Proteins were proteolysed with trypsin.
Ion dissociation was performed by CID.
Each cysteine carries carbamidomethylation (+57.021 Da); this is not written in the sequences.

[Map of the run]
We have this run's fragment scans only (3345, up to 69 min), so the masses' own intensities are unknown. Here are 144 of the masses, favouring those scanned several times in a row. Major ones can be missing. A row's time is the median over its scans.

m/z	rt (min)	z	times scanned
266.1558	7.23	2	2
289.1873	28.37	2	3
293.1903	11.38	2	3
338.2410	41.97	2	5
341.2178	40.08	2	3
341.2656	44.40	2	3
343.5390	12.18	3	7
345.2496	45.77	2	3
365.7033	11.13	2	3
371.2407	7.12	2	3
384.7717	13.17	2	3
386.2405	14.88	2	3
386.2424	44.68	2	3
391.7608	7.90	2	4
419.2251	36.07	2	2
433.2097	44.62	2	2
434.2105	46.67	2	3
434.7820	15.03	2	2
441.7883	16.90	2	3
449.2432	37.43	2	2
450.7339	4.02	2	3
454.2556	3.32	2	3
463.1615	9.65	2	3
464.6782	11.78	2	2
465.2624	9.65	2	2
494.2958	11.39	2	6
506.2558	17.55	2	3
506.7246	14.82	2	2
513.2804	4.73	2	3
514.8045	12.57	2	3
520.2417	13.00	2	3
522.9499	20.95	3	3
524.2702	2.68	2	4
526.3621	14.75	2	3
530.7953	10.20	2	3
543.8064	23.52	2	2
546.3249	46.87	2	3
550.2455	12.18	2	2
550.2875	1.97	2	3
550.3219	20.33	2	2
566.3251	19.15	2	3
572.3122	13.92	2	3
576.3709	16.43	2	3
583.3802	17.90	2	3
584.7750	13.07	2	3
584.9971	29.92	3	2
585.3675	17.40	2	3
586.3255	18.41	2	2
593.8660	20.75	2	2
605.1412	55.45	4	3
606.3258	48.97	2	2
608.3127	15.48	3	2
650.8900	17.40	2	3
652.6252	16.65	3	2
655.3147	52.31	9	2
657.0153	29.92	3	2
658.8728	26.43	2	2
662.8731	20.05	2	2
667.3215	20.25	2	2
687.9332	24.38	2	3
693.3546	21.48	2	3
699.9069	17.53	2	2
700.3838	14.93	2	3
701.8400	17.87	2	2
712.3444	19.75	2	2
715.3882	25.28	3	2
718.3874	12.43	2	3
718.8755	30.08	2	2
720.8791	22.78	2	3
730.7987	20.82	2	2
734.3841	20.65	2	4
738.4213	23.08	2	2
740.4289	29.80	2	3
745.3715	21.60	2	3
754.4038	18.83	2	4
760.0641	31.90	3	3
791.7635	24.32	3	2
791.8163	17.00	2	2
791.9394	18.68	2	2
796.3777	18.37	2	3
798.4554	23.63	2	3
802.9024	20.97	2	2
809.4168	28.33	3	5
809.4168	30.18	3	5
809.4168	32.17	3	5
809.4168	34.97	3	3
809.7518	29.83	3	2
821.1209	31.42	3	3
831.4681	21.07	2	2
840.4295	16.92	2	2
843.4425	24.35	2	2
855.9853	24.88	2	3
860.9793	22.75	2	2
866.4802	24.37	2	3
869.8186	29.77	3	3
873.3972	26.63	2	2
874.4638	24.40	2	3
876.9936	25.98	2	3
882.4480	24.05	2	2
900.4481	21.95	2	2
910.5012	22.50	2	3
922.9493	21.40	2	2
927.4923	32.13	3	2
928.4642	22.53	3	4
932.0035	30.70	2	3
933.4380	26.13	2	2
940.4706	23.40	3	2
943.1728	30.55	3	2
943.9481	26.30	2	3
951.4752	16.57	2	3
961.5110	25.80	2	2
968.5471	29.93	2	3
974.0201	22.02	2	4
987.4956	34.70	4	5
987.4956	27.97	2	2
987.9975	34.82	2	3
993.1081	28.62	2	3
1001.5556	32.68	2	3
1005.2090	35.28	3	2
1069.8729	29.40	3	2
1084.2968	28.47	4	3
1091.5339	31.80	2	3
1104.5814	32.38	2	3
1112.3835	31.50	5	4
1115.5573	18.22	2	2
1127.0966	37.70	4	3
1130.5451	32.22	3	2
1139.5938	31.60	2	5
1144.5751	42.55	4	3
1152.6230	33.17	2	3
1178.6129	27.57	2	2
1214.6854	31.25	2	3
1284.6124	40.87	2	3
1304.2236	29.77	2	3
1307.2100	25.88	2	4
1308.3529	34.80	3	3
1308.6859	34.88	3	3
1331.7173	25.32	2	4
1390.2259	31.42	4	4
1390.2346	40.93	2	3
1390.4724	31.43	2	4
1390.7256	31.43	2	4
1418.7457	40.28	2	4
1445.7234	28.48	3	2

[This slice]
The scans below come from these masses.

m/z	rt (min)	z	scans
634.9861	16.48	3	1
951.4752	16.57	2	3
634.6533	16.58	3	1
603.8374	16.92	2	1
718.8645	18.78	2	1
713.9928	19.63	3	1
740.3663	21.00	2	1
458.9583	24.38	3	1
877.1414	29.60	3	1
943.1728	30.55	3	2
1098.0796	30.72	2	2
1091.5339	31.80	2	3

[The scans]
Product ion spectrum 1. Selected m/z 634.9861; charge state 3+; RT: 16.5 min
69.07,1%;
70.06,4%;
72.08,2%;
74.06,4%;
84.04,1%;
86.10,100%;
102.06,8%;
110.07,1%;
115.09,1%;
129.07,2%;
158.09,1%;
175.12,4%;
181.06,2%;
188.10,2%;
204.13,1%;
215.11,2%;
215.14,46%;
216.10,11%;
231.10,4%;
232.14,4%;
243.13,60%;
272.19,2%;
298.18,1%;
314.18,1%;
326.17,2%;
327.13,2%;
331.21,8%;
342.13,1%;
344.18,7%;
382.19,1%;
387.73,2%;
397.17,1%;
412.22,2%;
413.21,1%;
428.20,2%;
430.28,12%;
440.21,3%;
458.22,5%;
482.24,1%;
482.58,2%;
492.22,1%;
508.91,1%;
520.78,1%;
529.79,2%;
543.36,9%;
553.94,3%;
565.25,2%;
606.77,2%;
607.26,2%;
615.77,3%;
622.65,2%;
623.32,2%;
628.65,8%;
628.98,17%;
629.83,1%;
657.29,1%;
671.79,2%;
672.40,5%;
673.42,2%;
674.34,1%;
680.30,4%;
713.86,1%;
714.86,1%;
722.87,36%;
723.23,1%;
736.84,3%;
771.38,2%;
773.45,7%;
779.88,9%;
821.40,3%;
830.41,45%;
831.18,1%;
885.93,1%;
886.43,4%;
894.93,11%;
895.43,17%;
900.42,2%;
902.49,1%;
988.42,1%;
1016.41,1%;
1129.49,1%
Top hit: IETNPCREETEIVVGR via the M+1 peak 90%
Interpreted peaks: 70.06 immonium P, 72.08 immonium V, 74.06 immonium T, 84.04 immonium E-H2O, 86.10 immonium L/I, 102.06 immonium E, 175.12 y1, 188.10 int TN-CO, 215.11 y2-NH3, 215.14 a2, 216.10 int TN, 231.10 int ET, 232.14 y2, 243.13 b2, 314.18 y3-NH3, 326.17 b3-H2O, 331.21 y3, 344.18 b3, 430.28 y4, 440.21 b4-H2O, 458.22 b4, 492.22 b8-NH3(2+), 543.36 y5, 565.25 b9(2+), 606.77 b10-H2O(2+), 607.26 b10-NH3(2+), 615.77 b10(2+), 628.65 parent-H2O(3+), 628.98 parent-NH3(3+), 671.79 b11-NH3(2+), 672.40 y6, 674.34 y11(2+), 680.30 b11(2+), 713.86 y12-H2O(2+), 722.87 y12(2+), 736.84 b12(2+), 773.45 y7, 779.88 y13(2+), 821.40 y14-H2O(2+), 830.41 y14(2+), 885.93 y15-H2O(2+), 886.43 y15-NH3(2+), 894.93 y15(2+), 895.43 y15(2+)+i, 902.49 y8, 1129.49 b9

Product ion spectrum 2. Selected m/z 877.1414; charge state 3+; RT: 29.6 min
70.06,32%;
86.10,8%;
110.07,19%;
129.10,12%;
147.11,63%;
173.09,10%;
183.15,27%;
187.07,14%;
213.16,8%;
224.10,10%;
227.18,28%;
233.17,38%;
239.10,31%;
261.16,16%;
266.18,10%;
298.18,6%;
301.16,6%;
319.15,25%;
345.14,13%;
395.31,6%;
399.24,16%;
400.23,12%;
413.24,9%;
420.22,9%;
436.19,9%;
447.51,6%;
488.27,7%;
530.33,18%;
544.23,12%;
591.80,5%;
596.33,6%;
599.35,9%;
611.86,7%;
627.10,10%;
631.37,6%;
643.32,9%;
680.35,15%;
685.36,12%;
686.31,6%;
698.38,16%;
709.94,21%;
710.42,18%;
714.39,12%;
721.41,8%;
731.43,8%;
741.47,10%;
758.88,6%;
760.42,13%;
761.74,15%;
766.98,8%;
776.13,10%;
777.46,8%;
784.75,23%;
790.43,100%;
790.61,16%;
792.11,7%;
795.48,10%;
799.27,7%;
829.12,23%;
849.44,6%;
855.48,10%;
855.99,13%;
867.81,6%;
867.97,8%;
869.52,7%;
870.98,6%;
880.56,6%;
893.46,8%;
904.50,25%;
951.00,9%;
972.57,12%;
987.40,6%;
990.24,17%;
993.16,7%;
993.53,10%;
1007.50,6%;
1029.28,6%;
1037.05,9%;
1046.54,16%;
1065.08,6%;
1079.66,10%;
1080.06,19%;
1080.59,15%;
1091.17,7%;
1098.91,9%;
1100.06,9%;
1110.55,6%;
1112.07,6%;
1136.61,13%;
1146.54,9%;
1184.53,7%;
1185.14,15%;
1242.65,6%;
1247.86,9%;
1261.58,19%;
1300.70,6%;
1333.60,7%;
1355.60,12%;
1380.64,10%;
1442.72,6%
Top hit: FLPISSSSAADIPVHIQIDAITALK with a sodium ion in place of a proton (+21.982 Da) (unlocalised) 40%
Interpreted peaks: 70.06 immonium P, 86.10 immonium L/I, 110.07 immonium H, 129.10 y1-H2O, 147.11 y1, 233.17 a2, 261.16 b2, 298.18 int PIS, 413.24 int IDAI, 611.86 y11(2+), 731.43 y7, 790.43 y23(3+), 893.46 b17(2+), 972.57 y9, 1007.50 b19(2+), 1080.06 y21(2+), 1136.61 y22(2+), 1185.14 y23(2+)

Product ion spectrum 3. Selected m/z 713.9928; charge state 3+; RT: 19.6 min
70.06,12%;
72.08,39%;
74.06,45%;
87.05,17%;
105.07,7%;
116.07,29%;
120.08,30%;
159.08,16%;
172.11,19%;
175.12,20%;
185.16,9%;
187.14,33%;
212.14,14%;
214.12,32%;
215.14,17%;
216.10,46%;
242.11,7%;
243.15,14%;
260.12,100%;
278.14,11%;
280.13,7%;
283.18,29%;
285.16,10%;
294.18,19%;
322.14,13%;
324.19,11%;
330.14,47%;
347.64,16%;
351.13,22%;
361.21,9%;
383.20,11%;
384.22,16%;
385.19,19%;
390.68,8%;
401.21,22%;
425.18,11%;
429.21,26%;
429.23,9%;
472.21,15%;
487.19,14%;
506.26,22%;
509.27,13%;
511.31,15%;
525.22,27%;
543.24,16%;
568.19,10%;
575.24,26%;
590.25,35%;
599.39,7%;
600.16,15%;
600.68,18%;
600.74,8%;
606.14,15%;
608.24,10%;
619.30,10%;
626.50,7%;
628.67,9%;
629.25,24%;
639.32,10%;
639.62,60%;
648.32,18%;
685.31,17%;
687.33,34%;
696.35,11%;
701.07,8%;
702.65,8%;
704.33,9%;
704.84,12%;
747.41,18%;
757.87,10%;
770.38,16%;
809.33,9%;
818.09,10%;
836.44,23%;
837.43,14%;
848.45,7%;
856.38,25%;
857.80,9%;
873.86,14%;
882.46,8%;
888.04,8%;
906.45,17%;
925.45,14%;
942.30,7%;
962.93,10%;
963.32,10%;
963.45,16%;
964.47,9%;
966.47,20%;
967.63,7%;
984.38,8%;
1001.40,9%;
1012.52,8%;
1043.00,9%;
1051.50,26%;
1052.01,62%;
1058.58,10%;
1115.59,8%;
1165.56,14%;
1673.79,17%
Top hit: SQNVYELQEAGIGGICHAR + a potassium ion in place of a proton (+37.956 Da) (site open) 40%
Interpreted peaks: 72.08 immonium V, 216.10 b2, 330.14 b3, 401.21 a4, 429.21 b4, 506.26 y10(2+), 543.24 y4, 575.24 b5-NH3, 770.38 y7, 856.38 y15(2+), 962.93 y17(2+)

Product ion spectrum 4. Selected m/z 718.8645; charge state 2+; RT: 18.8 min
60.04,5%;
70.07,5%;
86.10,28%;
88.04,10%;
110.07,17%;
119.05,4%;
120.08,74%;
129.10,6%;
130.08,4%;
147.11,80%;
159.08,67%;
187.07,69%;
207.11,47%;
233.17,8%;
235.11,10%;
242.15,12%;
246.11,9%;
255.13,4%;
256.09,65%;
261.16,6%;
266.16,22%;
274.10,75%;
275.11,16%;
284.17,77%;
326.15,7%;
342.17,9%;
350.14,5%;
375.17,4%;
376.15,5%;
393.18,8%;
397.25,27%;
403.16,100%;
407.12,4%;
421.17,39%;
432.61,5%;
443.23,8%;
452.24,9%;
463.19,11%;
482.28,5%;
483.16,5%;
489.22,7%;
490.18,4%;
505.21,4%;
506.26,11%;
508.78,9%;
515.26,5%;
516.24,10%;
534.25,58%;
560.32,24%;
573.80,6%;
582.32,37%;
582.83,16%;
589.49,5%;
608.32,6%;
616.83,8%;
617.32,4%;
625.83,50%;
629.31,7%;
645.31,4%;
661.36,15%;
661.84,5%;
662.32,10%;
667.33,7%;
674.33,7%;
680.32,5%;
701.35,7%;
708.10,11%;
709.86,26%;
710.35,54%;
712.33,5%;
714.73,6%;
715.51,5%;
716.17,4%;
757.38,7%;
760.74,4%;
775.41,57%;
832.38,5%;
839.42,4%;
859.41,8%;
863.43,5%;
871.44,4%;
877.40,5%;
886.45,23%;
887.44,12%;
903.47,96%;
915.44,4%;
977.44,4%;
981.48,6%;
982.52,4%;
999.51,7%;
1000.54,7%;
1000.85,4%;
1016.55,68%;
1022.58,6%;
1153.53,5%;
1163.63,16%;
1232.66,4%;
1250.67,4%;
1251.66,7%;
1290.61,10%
Top hit: DASFIQNTYLHK 99%
Interpreted peaks: 60.04 immonium S, 86.10 immonium L/I, 88.04 a1, 110.07 immonium H, 120.08 immonium F, 129.10 y1-H2O, 147.11 y1, 159.08 a2, 187.07 b2, 207.11 int SF-CO, 235.11 int SF, 242.15 int IQ, 246.11 a3, 256.09 b3-H2O, 261.16 int FI, 266.16 y2-H2O, 274.10 b3, 284.17 y2, 393.18 a4, 397.25 y3, 403.16 b4-H2O, 421.17 b4, 443.23 y7-H2O(2+), 452.24 y7(2+), 506.26 a5, 508.78 y8(2+), 515.26 int TYLH, 516.24 b5-H2O, 534.25 b5, 560.32 y4, 573.80 y9-NH3(2+), 582.32 y9(2+), 616.83 y10-H2O(2+), 617.32 y10-NH3(2+), 625.83 y10(2+), 661.36 y5, 662.32 b6, 709.86 parent-H2O(2+), 710.35 parent-NH3(2+), 775.41 y6, 877.40 b8, 886.45 y7-NH3, 903.47 y7, 1016.55 y8, 1153.53 b10, 1163.63 y9, 1232.66 y10-H2O, 1250.67 y10, 1290.61 b11

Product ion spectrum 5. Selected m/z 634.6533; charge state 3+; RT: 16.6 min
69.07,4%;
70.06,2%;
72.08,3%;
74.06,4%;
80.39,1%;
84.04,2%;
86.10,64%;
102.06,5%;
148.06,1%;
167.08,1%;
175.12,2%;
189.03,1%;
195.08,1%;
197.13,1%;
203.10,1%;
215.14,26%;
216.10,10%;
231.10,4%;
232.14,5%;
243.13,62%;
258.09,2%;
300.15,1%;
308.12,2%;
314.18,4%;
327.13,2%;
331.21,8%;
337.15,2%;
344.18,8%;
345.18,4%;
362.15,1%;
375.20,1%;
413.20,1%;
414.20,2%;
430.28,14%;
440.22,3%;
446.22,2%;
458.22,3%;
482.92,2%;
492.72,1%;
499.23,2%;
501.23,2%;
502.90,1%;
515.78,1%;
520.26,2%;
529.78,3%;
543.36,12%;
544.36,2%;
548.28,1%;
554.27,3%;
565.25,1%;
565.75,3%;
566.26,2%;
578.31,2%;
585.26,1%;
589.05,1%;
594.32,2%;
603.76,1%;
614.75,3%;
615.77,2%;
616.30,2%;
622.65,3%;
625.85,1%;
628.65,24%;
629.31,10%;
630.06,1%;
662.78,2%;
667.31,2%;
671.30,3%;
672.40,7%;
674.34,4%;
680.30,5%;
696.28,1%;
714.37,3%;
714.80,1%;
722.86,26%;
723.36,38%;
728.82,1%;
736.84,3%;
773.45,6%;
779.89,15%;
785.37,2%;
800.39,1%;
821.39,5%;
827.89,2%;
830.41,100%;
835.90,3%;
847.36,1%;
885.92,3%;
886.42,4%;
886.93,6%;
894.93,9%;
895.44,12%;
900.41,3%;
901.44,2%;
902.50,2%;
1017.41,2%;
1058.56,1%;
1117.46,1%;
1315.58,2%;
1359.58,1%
Top hit: IETNPCREETEIVVGR 99%
Interpreted peaks: 70.06 immonium P, 72.08 immonium V, 74.06 immonium T, 84.04 immonium E-H2O, 86.10 immonium L/I, 102.06 immonium E, 175.12 y1, 203.10 int ET-CO, 215.14 a2, 216.10 int TN, 231.10 int ET, 232.14 y2, 243.13 b2, 258.09 int PC, 314.18 y3-NH3, 331.21 y3, 344.18 b3, 430.28 y4, 440.22 b4-H2O, 458.22 b4, 520.26 y13(3+), 543.36 y5, 565.25 b9(2+), 594.32 y10(2+), 615.77 b10(2+), 628.65 parent-H2O(3+), 671.30 b11-H2O(2+), 672.40 y6, 674.34 y11(2+), 680.30 b11(2+), 722.86 y12(2+), 723.36 y12(2+)+i, 736.84 b12(2+), 773.45 y7, 779.89 y13(2+), 821.39 y14-H2O(2+), 830.41 y14(2+), 835.90 b14(2+), 885.92 y15-H2O(2+), 886.42 y15-NH3(2+), 886.93 y15-NH3(2+)+i, 894.93 y15(2+), 895.44 y15(2+)+i, 902.50 y8, 1359.58 b11

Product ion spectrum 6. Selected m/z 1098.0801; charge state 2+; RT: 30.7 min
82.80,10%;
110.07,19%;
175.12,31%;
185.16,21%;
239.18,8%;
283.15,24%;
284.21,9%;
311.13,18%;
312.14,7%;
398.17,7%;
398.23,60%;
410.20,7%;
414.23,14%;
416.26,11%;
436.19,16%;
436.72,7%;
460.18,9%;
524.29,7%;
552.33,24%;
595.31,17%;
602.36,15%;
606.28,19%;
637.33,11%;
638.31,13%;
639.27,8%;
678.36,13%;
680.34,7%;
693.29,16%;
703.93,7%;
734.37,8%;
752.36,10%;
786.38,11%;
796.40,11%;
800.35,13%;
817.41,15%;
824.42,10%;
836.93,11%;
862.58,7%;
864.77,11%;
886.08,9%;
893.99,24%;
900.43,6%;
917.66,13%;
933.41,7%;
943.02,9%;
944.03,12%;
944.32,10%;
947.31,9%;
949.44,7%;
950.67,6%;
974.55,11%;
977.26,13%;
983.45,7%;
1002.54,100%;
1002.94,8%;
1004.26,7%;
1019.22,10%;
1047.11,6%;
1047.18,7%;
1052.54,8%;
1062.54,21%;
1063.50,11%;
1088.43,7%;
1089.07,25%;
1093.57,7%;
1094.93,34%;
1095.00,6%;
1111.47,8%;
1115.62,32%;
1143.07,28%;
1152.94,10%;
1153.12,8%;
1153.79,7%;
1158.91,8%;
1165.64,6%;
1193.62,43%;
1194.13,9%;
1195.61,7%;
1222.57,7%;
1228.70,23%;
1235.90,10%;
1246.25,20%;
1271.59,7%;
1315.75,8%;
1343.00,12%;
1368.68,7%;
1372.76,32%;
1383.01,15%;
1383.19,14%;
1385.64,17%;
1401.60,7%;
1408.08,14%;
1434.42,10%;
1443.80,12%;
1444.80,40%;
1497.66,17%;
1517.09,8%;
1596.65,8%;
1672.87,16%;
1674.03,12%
Top hit: YFVLNN(deam)AGSLIPTMAVSQLR 75%; YFVLN(deam)NAGSLIPTMAVSQLR 25%
These differ only in where the modification sits.
Interpreted peaks (first sequence): 175.12 y1, 283.15 a2, 311.13 b2, 410.20 b3, 416.26 y3, 602.36 y5, 637.33 b5, 678.36 y13-NH3(2+), 752.36 b6, 836.93 y16(2+), 943.02 y18(2+), 949.44 b9-H2O, 1002.54 y9, 1062.54 b10-H2O, 1063.50 b10-NH3, 1089.07 parent-H2O(2+), 1115.62 y10, 1193.62 b11, 1228.70 y11, 1315.75 y12, 1372.76 y13, 1443.80 y14, 1672.87 y16

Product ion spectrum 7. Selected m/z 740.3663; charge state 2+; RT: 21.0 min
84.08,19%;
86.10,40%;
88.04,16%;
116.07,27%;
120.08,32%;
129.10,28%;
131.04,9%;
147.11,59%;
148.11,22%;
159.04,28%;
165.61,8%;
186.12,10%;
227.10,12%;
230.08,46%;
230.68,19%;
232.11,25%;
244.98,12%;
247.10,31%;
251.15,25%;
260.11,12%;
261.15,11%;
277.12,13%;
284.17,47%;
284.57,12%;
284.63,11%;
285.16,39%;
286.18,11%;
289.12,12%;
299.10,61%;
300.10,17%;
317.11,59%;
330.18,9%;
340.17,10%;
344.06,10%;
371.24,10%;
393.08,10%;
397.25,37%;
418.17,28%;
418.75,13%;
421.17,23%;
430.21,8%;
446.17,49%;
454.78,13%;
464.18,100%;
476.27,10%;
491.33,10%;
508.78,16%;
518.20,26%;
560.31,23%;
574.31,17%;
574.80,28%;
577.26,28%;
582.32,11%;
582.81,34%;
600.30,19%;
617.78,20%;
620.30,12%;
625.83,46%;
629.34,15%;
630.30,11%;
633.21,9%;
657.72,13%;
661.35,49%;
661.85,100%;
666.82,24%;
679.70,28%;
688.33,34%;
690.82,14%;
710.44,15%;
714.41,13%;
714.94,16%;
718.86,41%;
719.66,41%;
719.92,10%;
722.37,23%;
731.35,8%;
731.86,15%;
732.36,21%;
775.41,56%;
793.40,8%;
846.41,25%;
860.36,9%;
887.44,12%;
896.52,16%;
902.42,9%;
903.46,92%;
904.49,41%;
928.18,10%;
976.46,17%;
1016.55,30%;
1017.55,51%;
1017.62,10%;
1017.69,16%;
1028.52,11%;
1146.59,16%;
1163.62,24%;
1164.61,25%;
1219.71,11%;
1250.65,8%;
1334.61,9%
Compared with scan 4, this peptide measures about 43.00 Da heavier. The peaks in common include that scan's y6, y7, y8, y8(2+), y9, y9(2+), y10 and y10(2+). Moved by the same mass: that scan's b2 to 230.08, b3 to 317.11, b4 to 464.18, b5 to 577.26.
Top hit: (carb)-DASFIQNTYLHK 90%
Interpreted peaks: 84.08 immonium K-NH3, 86.10 immonium L/I, 88.04 immonium D, 120.08 immonium F, 129.10 y1-H2O, 131.04 a1, 147.11 y1, 159.04 b1, 230.08 b2, 251.15 int LH, 284.17 y2, 289.12 a3, 299.10 b3-H2O, 317.11 b3, 397.25 y3, 446.17 b4-H2O, 464.18 b4, 508.78 y8(2+), 560.31 y4, 577.26 b5, 582.32 y9(2+), 625.83 y10(2+), 661.35 y11(2+), 731.35 parent-H2O(2+), 775.41 y6, 903.46 y7, 1016.55 y8, 1146.59 y9-NH3, 1163.62 y9, 1164.61 y9+i, 1250.65 y10

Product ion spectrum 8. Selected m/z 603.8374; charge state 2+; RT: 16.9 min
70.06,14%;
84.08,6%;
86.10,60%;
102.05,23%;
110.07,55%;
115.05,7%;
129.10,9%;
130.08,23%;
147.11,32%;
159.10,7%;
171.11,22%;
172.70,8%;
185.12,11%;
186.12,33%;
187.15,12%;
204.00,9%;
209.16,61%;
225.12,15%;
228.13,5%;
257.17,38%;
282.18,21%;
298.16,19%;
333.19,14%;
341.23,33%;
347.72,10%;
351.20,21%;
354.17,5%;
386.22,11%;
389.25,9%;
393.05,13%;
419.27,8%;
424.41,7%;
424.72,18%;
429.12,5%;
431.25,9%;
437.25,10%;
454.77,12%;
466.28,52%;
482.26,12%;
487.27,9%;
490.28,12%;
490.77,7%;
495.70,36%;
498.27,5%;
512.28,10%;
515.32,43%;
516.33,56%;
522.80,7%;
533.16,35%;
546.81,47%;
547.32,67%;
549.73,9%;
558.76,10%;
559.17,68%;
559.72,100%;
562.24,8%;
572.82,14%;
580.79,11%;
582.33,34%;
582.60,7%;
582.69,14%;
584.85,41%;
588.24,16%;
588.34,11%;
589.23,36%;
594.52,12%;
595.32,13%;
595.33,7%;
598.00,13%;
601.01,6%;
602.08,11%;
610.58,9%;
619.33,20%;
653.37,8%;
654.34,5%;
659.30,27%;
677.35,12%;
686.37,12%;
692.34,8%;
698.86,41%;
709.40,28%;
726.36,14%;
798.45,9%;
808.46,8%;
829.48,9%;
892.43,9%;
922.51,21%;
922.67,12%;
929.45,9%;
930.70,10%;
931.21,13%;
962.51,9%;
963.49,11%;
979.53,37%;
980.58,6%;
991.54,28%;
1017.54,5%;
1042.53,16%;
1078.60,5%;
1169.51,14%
Top hit: (carb)-ALGNVGHPASIK 80%
Interpreted peaks: 86.10 immonium L/I, 110.07 immonium H, 115.05 b1, 130.08 y1-NH3, 147.11 y1, 228.13 b2, 498.27 b5, 515.32 y5, 546.81 y11(2+), 595.32 parent-NH3(2+), 692.34 b7, 709.40 y7, 808.46 y8, 922.51 y9, 929.45 b10-H2O, 962.51 y10-NH3, 979.53 y10, 1042.53 b11-H2O

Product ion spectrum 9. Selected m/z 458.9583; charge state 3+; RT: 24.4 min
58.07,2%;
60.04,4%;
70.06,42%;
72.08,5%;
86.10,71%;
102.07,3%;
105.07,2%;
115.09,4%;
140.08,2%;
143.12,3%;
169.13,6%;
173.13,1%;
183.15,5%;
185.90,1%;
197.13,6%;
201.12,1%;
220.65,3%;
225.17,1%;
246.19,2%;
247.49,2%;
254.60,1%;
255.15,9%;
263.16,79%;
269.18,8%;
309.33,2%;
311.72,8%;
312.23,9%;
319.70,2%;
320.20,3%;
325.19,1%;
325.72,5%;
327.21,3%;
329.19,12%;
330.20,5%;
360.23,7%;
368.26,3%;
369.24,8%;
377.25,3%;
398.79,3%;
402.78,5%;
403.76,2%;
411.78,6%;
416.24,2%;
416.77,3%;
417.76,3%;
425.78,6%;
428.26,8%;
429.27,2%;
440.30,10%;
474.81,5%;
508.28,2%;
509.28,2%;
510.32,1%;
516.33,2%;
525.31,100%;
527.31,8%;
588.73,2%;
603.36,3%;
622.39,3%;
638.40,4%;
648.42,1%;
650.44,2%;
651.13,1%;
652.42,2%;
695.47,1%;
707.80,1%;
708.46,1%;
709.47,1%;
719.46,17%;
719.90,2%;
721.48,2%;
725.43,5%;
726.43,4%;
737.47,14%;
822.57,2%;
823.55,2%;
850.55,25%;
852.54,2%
Top hit: AVRLPLSLPVGPR 99%
Interpreted peaks: 60.04 immonium S, 70.06 immonium P, 72.08 immonium V, 86.10 immonium L/I, 143.12 a2, 173.13 int LS-CO, 201.12 int LS, 220.65 b4(2+), 255.15 y2-NH3, 263.16 y5(2+), 269.18 b5(2+), 319.70 y6(2+), 325.72 b6(2+), 327.21 b3, 329.19 y3, 360.23 b7-H2O(2+), 369.24 b7(2+), 416.77 b8-H2O(2+), 425.78 b8(2+), 428.26 y4, 440.30 b4, 508.28 y5-NH3, 525.31 y5, 638.40 y6, 650.44 b6, 652.42 y12(2+), 709.47 a7, 719.46 b7-H2O, 725.43 y7, 737.47 b7, 850.55 b8

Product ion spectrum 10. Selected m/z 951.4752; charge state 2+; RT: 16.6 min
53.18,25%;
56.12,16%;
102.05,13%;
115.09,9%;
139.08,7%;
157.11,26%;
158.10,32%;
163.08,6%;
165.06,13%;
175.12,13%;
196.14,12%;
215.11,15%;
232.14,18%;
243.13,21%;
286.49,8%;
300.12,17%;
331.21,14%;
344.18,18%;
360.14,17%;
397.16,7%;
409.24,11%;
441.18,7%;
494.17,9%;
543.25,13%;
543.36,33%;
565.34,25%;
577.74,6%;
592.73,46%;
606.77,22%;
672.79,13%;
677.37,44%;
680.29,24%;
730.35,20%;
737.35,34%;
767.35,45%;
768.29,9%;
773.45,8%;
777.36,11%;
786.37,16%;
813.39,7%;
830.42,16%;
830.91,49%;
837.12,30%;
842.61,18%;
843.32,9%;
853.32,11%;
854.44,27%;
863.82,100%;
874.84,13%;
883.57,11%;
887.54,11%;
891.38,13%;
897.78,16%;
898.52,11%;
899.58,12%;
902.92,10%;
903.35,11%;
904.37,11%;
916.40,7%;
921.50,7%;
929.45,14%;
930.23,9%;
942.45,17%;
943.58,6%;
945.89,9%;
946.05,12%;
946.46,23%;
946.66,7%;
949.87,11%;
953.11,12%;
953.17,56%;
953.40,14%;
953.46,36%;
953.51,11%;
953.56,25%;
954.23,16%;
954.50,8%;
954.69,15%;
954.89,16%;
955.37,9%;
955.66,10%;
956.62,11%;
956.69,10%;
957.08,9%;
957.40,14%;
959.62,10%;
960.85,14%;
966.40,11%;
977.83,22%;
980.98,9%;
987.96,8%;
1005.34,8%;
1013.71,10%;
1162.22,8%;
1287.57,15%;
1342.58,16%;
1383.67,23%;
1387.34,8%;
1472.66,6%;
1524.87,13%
The same neutral mass as scan 5, at another charge and at about the same time. Shared peaks include that scan's b3, b11(2+), y1, y2, y3, y5, y7 and y14(2+).
Top hit: IETNPCREETEIVVGR 99%
Interpreted peaks: 102.05 immonium E, 157.11 y1-H2O, 175.12 y1, 215.11 y2-NH3, 232.14 y2, 243.13 b2, 331.21 y3, 344.18 b3, 543.36 y5, 606.77 b10-H2O(2+), 680.29 b11(2+), 773.45 y7, 777.36 b13-H2O(2+), 786.37 b13(2+), 830.42 y14(2+), 1342.58 b11-NH3, 1472.66 b12

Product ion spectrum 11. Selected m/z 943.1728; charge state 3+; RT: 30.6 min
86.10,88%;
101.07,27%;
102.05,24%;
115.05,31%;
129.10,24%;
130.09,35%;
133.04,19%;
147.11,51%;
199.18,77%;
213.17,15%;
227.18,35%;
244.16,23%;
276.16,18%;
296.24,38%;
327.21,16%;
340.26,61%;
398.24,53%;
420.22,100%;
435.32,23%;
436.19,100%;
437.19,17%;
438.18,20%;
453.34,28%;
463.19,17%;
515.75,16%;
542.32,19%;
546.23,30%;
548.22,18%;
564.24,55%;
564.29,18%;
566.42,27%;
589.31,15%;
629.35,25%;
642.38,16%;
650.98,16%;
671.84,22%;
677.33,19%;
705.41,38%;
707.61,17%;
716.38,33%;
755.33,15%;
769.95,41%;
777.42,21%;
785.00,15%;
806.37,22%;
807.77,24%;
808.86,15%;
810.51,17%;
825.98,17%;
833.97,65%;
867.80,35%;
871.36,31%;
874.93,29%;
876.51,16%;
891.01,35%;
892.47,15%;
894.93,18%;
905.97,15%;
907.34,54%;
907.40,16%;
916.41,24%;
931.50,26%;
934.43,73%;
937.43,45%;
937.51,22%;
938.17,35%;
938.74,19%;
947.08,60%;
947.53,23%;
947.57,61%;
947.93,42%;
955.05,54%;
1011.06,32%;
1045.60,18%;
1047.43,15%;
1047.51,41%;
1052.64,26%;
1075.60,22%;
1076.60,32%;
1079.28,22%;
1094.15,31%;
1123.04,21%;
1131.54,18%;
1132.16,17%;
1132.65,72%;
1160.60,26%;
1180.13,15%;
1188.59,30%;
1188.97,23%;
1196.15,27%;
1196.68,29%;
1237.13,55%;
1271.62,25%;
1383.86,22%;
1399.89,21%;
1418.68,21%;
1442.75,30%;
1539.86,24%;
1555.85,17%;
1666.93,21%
Top hit: LLLLLQ(deam)DKDKEVEELLQEIQCEK 65%; LLLLLQDKDKEVEELLQEIQCEK via the M+1 peak 15%
The extra dalton could be deamidation or an isotope peak.
Interpreted peaks (first sequence): 86.10 immonium L/I, 101.07 immonium Q, 102.05 immonium E, 130.09 y1-NH3, 147.11 y1, 199.18 a2, 227.18 b2, 276.16 y2, 340.26 b3, 435.32 b4-H2O, 436.19 y3, 453.34 b4, 515.75 y8-NH3(2+), 546.23 y4-H2O, 564.24 y4, 566.42 b5, 677.33 y5, 705.41 b12(2+), 769.95 b13(2+), 806.37 y6, 810.51 b7, 891.01 b15(2+), 916.41 y7-H2O, 934.43 y7, 937.51 parent-NH3(3+), 947.53 b16(2+), 1047.51 y8, 1123.04 y18-NH3(2+), 1131.54 y18(2+), 1132.65 b19(2+), 1160.60 y9, 1196.68 b20(2+), 1271.62 y10-H2O, 1418.68 y11

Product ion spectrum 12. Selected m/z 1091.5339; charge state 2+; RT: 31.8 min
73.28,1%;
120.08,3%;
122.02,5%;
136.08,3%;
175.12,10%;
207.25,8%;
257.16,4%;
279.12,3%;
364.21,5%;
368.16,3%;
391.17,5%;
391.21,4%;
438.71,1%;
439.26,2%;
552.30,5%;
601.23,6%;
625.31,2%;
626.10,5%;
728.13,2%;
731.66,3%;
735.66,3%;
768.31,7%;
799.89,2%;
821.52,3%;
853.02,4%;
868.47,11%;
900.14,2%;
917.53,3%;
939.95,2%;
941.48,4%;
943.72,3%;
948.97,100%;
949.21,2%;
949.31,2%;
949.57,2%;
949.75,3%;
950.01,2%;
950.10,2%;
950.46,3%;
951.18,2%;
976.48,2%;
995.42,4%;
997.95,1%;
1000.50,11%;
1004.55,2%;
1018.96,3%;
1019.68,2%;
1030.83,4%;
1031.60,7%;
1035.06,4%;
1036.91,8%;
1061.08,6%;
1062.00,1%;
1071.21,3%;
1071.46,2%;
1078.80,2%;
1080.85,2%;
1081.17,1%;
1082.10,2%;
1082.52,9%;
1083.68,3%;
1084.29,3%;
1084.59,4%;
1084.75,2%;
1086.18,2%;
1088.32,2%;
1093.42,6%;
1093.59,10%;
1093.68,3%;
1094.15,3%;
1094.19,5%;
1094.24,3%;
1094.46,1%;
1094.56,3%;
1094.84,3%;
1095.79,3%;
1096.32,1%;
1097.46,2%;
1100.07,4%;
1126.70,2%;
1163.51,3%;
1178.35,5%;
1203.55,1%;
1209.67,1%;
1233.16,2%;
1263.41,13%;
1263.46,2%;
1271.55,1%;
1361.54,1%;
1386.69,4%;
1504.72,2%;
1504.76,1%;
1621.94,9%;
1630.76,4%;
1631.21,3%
Top hit: no reliable match

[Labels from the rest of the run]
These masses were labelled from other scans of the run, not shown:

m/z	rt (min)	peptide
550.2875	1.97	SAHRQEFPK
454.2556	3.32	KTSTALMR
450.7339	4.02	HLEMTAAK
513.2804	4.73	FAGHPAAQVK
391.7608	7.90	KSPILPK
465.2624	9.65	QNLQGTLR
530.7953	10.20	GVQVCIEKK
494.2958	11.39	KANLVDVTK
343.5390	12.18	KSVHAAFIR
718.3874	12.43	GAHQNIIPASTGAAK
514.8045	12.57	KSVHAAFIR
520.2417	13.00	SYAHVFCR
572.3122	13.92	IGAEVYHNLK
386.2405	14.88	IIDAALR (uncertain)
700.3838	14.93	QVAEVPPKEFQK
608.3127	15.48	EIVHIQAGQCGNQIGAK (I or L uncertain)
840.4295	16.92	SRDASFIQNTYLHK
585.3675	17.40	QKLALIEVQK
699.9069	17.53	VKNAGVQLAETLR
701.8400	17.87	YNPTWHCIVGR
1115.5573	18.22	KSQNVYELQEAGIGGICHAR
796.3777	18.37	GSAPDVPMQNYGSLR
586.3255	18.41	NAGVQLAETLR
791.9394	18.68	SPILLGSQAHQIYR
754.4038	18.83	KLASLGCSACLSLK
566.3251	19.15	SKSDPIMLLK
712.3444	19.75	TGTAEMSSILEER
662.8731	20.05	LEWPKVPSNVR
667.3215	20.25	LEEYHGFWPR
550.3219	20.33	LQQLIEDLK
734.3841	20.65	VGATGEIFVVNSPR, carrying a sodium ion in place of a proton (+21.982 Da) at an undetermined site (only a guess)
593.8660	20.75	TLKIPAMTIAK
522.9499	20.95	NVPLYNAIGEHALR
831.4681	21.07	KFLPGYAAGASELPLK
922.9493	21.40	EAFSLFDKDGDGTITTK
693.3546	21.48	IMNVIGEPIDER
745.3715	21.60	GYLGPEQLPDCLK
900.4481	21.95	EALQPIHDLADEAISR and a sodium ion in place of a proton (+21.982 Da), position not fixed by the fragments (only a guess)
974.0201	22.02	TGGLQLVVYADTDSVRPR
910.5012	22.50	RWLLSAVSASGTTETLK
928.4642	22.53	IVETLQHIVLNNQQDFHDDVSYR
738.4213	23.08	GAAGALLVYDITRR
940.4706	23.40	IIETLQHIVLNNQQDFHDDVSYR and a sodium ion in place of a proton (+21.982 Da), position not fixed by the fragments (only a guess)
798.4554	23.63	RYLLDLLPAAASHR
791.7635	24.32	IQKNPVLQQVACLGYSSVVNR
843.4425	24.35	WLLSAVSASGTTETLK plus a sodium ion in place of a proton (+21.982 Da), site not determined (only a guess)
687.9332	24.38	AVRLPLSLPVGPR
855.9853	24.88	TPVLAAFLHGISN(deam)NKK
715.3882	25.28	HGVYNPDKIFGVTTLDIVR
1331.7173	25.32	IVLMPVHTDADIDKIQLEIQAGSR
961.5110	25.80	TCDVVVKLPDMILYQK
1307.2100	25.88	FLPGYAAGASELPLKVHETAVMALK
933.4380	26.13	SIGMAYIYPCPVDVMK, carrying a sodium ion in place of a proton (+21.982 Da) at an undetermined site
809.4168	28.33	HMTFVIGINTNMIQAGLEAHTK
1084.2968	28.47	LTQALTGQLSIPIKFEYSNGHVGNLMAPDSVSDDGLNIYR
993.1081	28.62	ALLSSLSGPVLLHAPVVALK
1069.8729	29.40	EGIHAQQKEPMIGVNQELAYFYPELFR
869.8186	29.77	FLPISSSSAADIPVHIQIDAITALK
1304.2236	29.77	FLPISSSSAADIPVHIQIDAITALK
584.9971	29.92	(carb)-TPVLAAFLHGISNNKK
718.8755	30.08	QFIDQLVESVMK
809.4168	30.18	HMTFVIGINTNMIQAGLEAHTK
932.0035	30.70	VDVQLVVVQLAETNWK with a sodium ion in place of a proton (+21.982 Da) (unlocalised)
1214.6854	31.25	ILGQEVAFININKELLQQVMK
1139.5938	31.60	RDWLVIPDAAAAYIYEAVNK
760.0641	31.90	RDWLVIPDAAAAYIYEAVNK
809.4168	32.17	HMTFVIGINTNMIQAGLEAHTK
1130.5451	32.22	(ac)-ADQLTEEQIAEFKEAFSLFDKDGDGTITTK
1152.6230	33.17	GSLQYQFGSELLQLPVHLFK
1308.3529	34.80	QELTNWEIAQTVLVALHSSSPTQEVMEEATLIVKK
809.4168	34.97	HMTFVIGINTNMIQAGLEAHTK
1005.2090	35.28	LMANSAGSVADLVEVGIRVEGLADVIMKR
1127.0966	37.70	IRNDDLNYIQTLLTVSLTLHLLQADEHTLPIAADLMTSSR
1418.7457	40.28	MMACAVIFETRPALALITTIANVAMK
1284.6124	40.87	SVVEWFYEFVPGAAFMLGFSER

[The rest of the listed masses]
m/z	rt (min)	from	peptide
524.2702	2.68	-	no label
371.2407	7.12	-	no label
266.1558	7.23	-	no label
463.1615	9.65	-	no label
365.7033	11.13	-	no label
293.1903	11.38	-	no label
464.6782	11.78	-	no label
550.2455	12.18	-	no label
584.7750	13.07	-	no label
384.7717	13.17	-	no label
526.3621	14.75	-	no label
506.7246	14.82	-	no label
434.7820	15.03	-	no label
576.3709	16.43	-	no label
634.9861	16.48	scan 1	IETNPCREETEIVVGR via the M+1 peak
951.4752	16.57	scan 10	IETNPCREETEIVVGR
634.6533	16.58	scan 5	IETNPCREETEIVVGR
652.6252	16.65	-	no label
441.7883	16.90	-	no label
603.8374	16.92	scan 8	(carb)-ALGNVGHPASIK (uncertain)
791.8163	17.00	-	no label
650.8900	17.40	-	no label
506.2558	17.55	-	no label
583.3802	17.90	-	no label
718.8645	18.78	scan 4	DASFIQNTYLHK
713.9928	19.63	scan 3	SQNVYELQEAGIGGICHAR and a potassium ion in place of a proton (+37.956 Da), position not fixed by the fragments (only a guess)
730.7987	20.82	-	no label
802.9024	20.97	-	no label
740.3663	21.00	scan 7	(carb)-DASFIQNTYLHK
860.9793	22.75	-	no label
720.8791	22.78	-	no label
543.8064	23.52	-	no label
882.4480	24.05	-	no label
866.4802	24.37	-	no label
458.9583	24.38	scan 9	AVRLPLSLPVGPR
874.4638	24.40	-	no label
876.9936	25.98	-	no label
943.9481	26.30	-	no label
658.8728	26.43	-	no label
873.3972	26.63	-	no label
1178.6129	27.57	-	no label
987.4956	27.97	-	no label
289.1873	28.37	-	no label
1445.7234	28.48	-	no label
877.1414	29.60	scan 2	FLPISSSSAADIPVHIQIDAITALK + a sodium ion in place of a proton (+21.982 Da) (site open) (only a guess)
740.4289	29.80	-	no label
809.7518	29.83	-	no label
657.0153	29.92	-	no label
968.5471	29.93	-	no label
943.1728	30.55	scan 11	LLLLLQ(deam)DKDKEVEELLQEIQCEK (uncertain)
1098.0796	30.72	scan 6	YFVLNN(deam)AGSLIPTMAVSQLR (site uncertain)
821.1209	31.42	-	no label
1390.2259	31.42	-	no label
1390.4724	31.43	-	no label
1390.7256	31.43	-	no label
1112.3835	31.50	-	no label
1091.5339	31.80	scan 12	no label
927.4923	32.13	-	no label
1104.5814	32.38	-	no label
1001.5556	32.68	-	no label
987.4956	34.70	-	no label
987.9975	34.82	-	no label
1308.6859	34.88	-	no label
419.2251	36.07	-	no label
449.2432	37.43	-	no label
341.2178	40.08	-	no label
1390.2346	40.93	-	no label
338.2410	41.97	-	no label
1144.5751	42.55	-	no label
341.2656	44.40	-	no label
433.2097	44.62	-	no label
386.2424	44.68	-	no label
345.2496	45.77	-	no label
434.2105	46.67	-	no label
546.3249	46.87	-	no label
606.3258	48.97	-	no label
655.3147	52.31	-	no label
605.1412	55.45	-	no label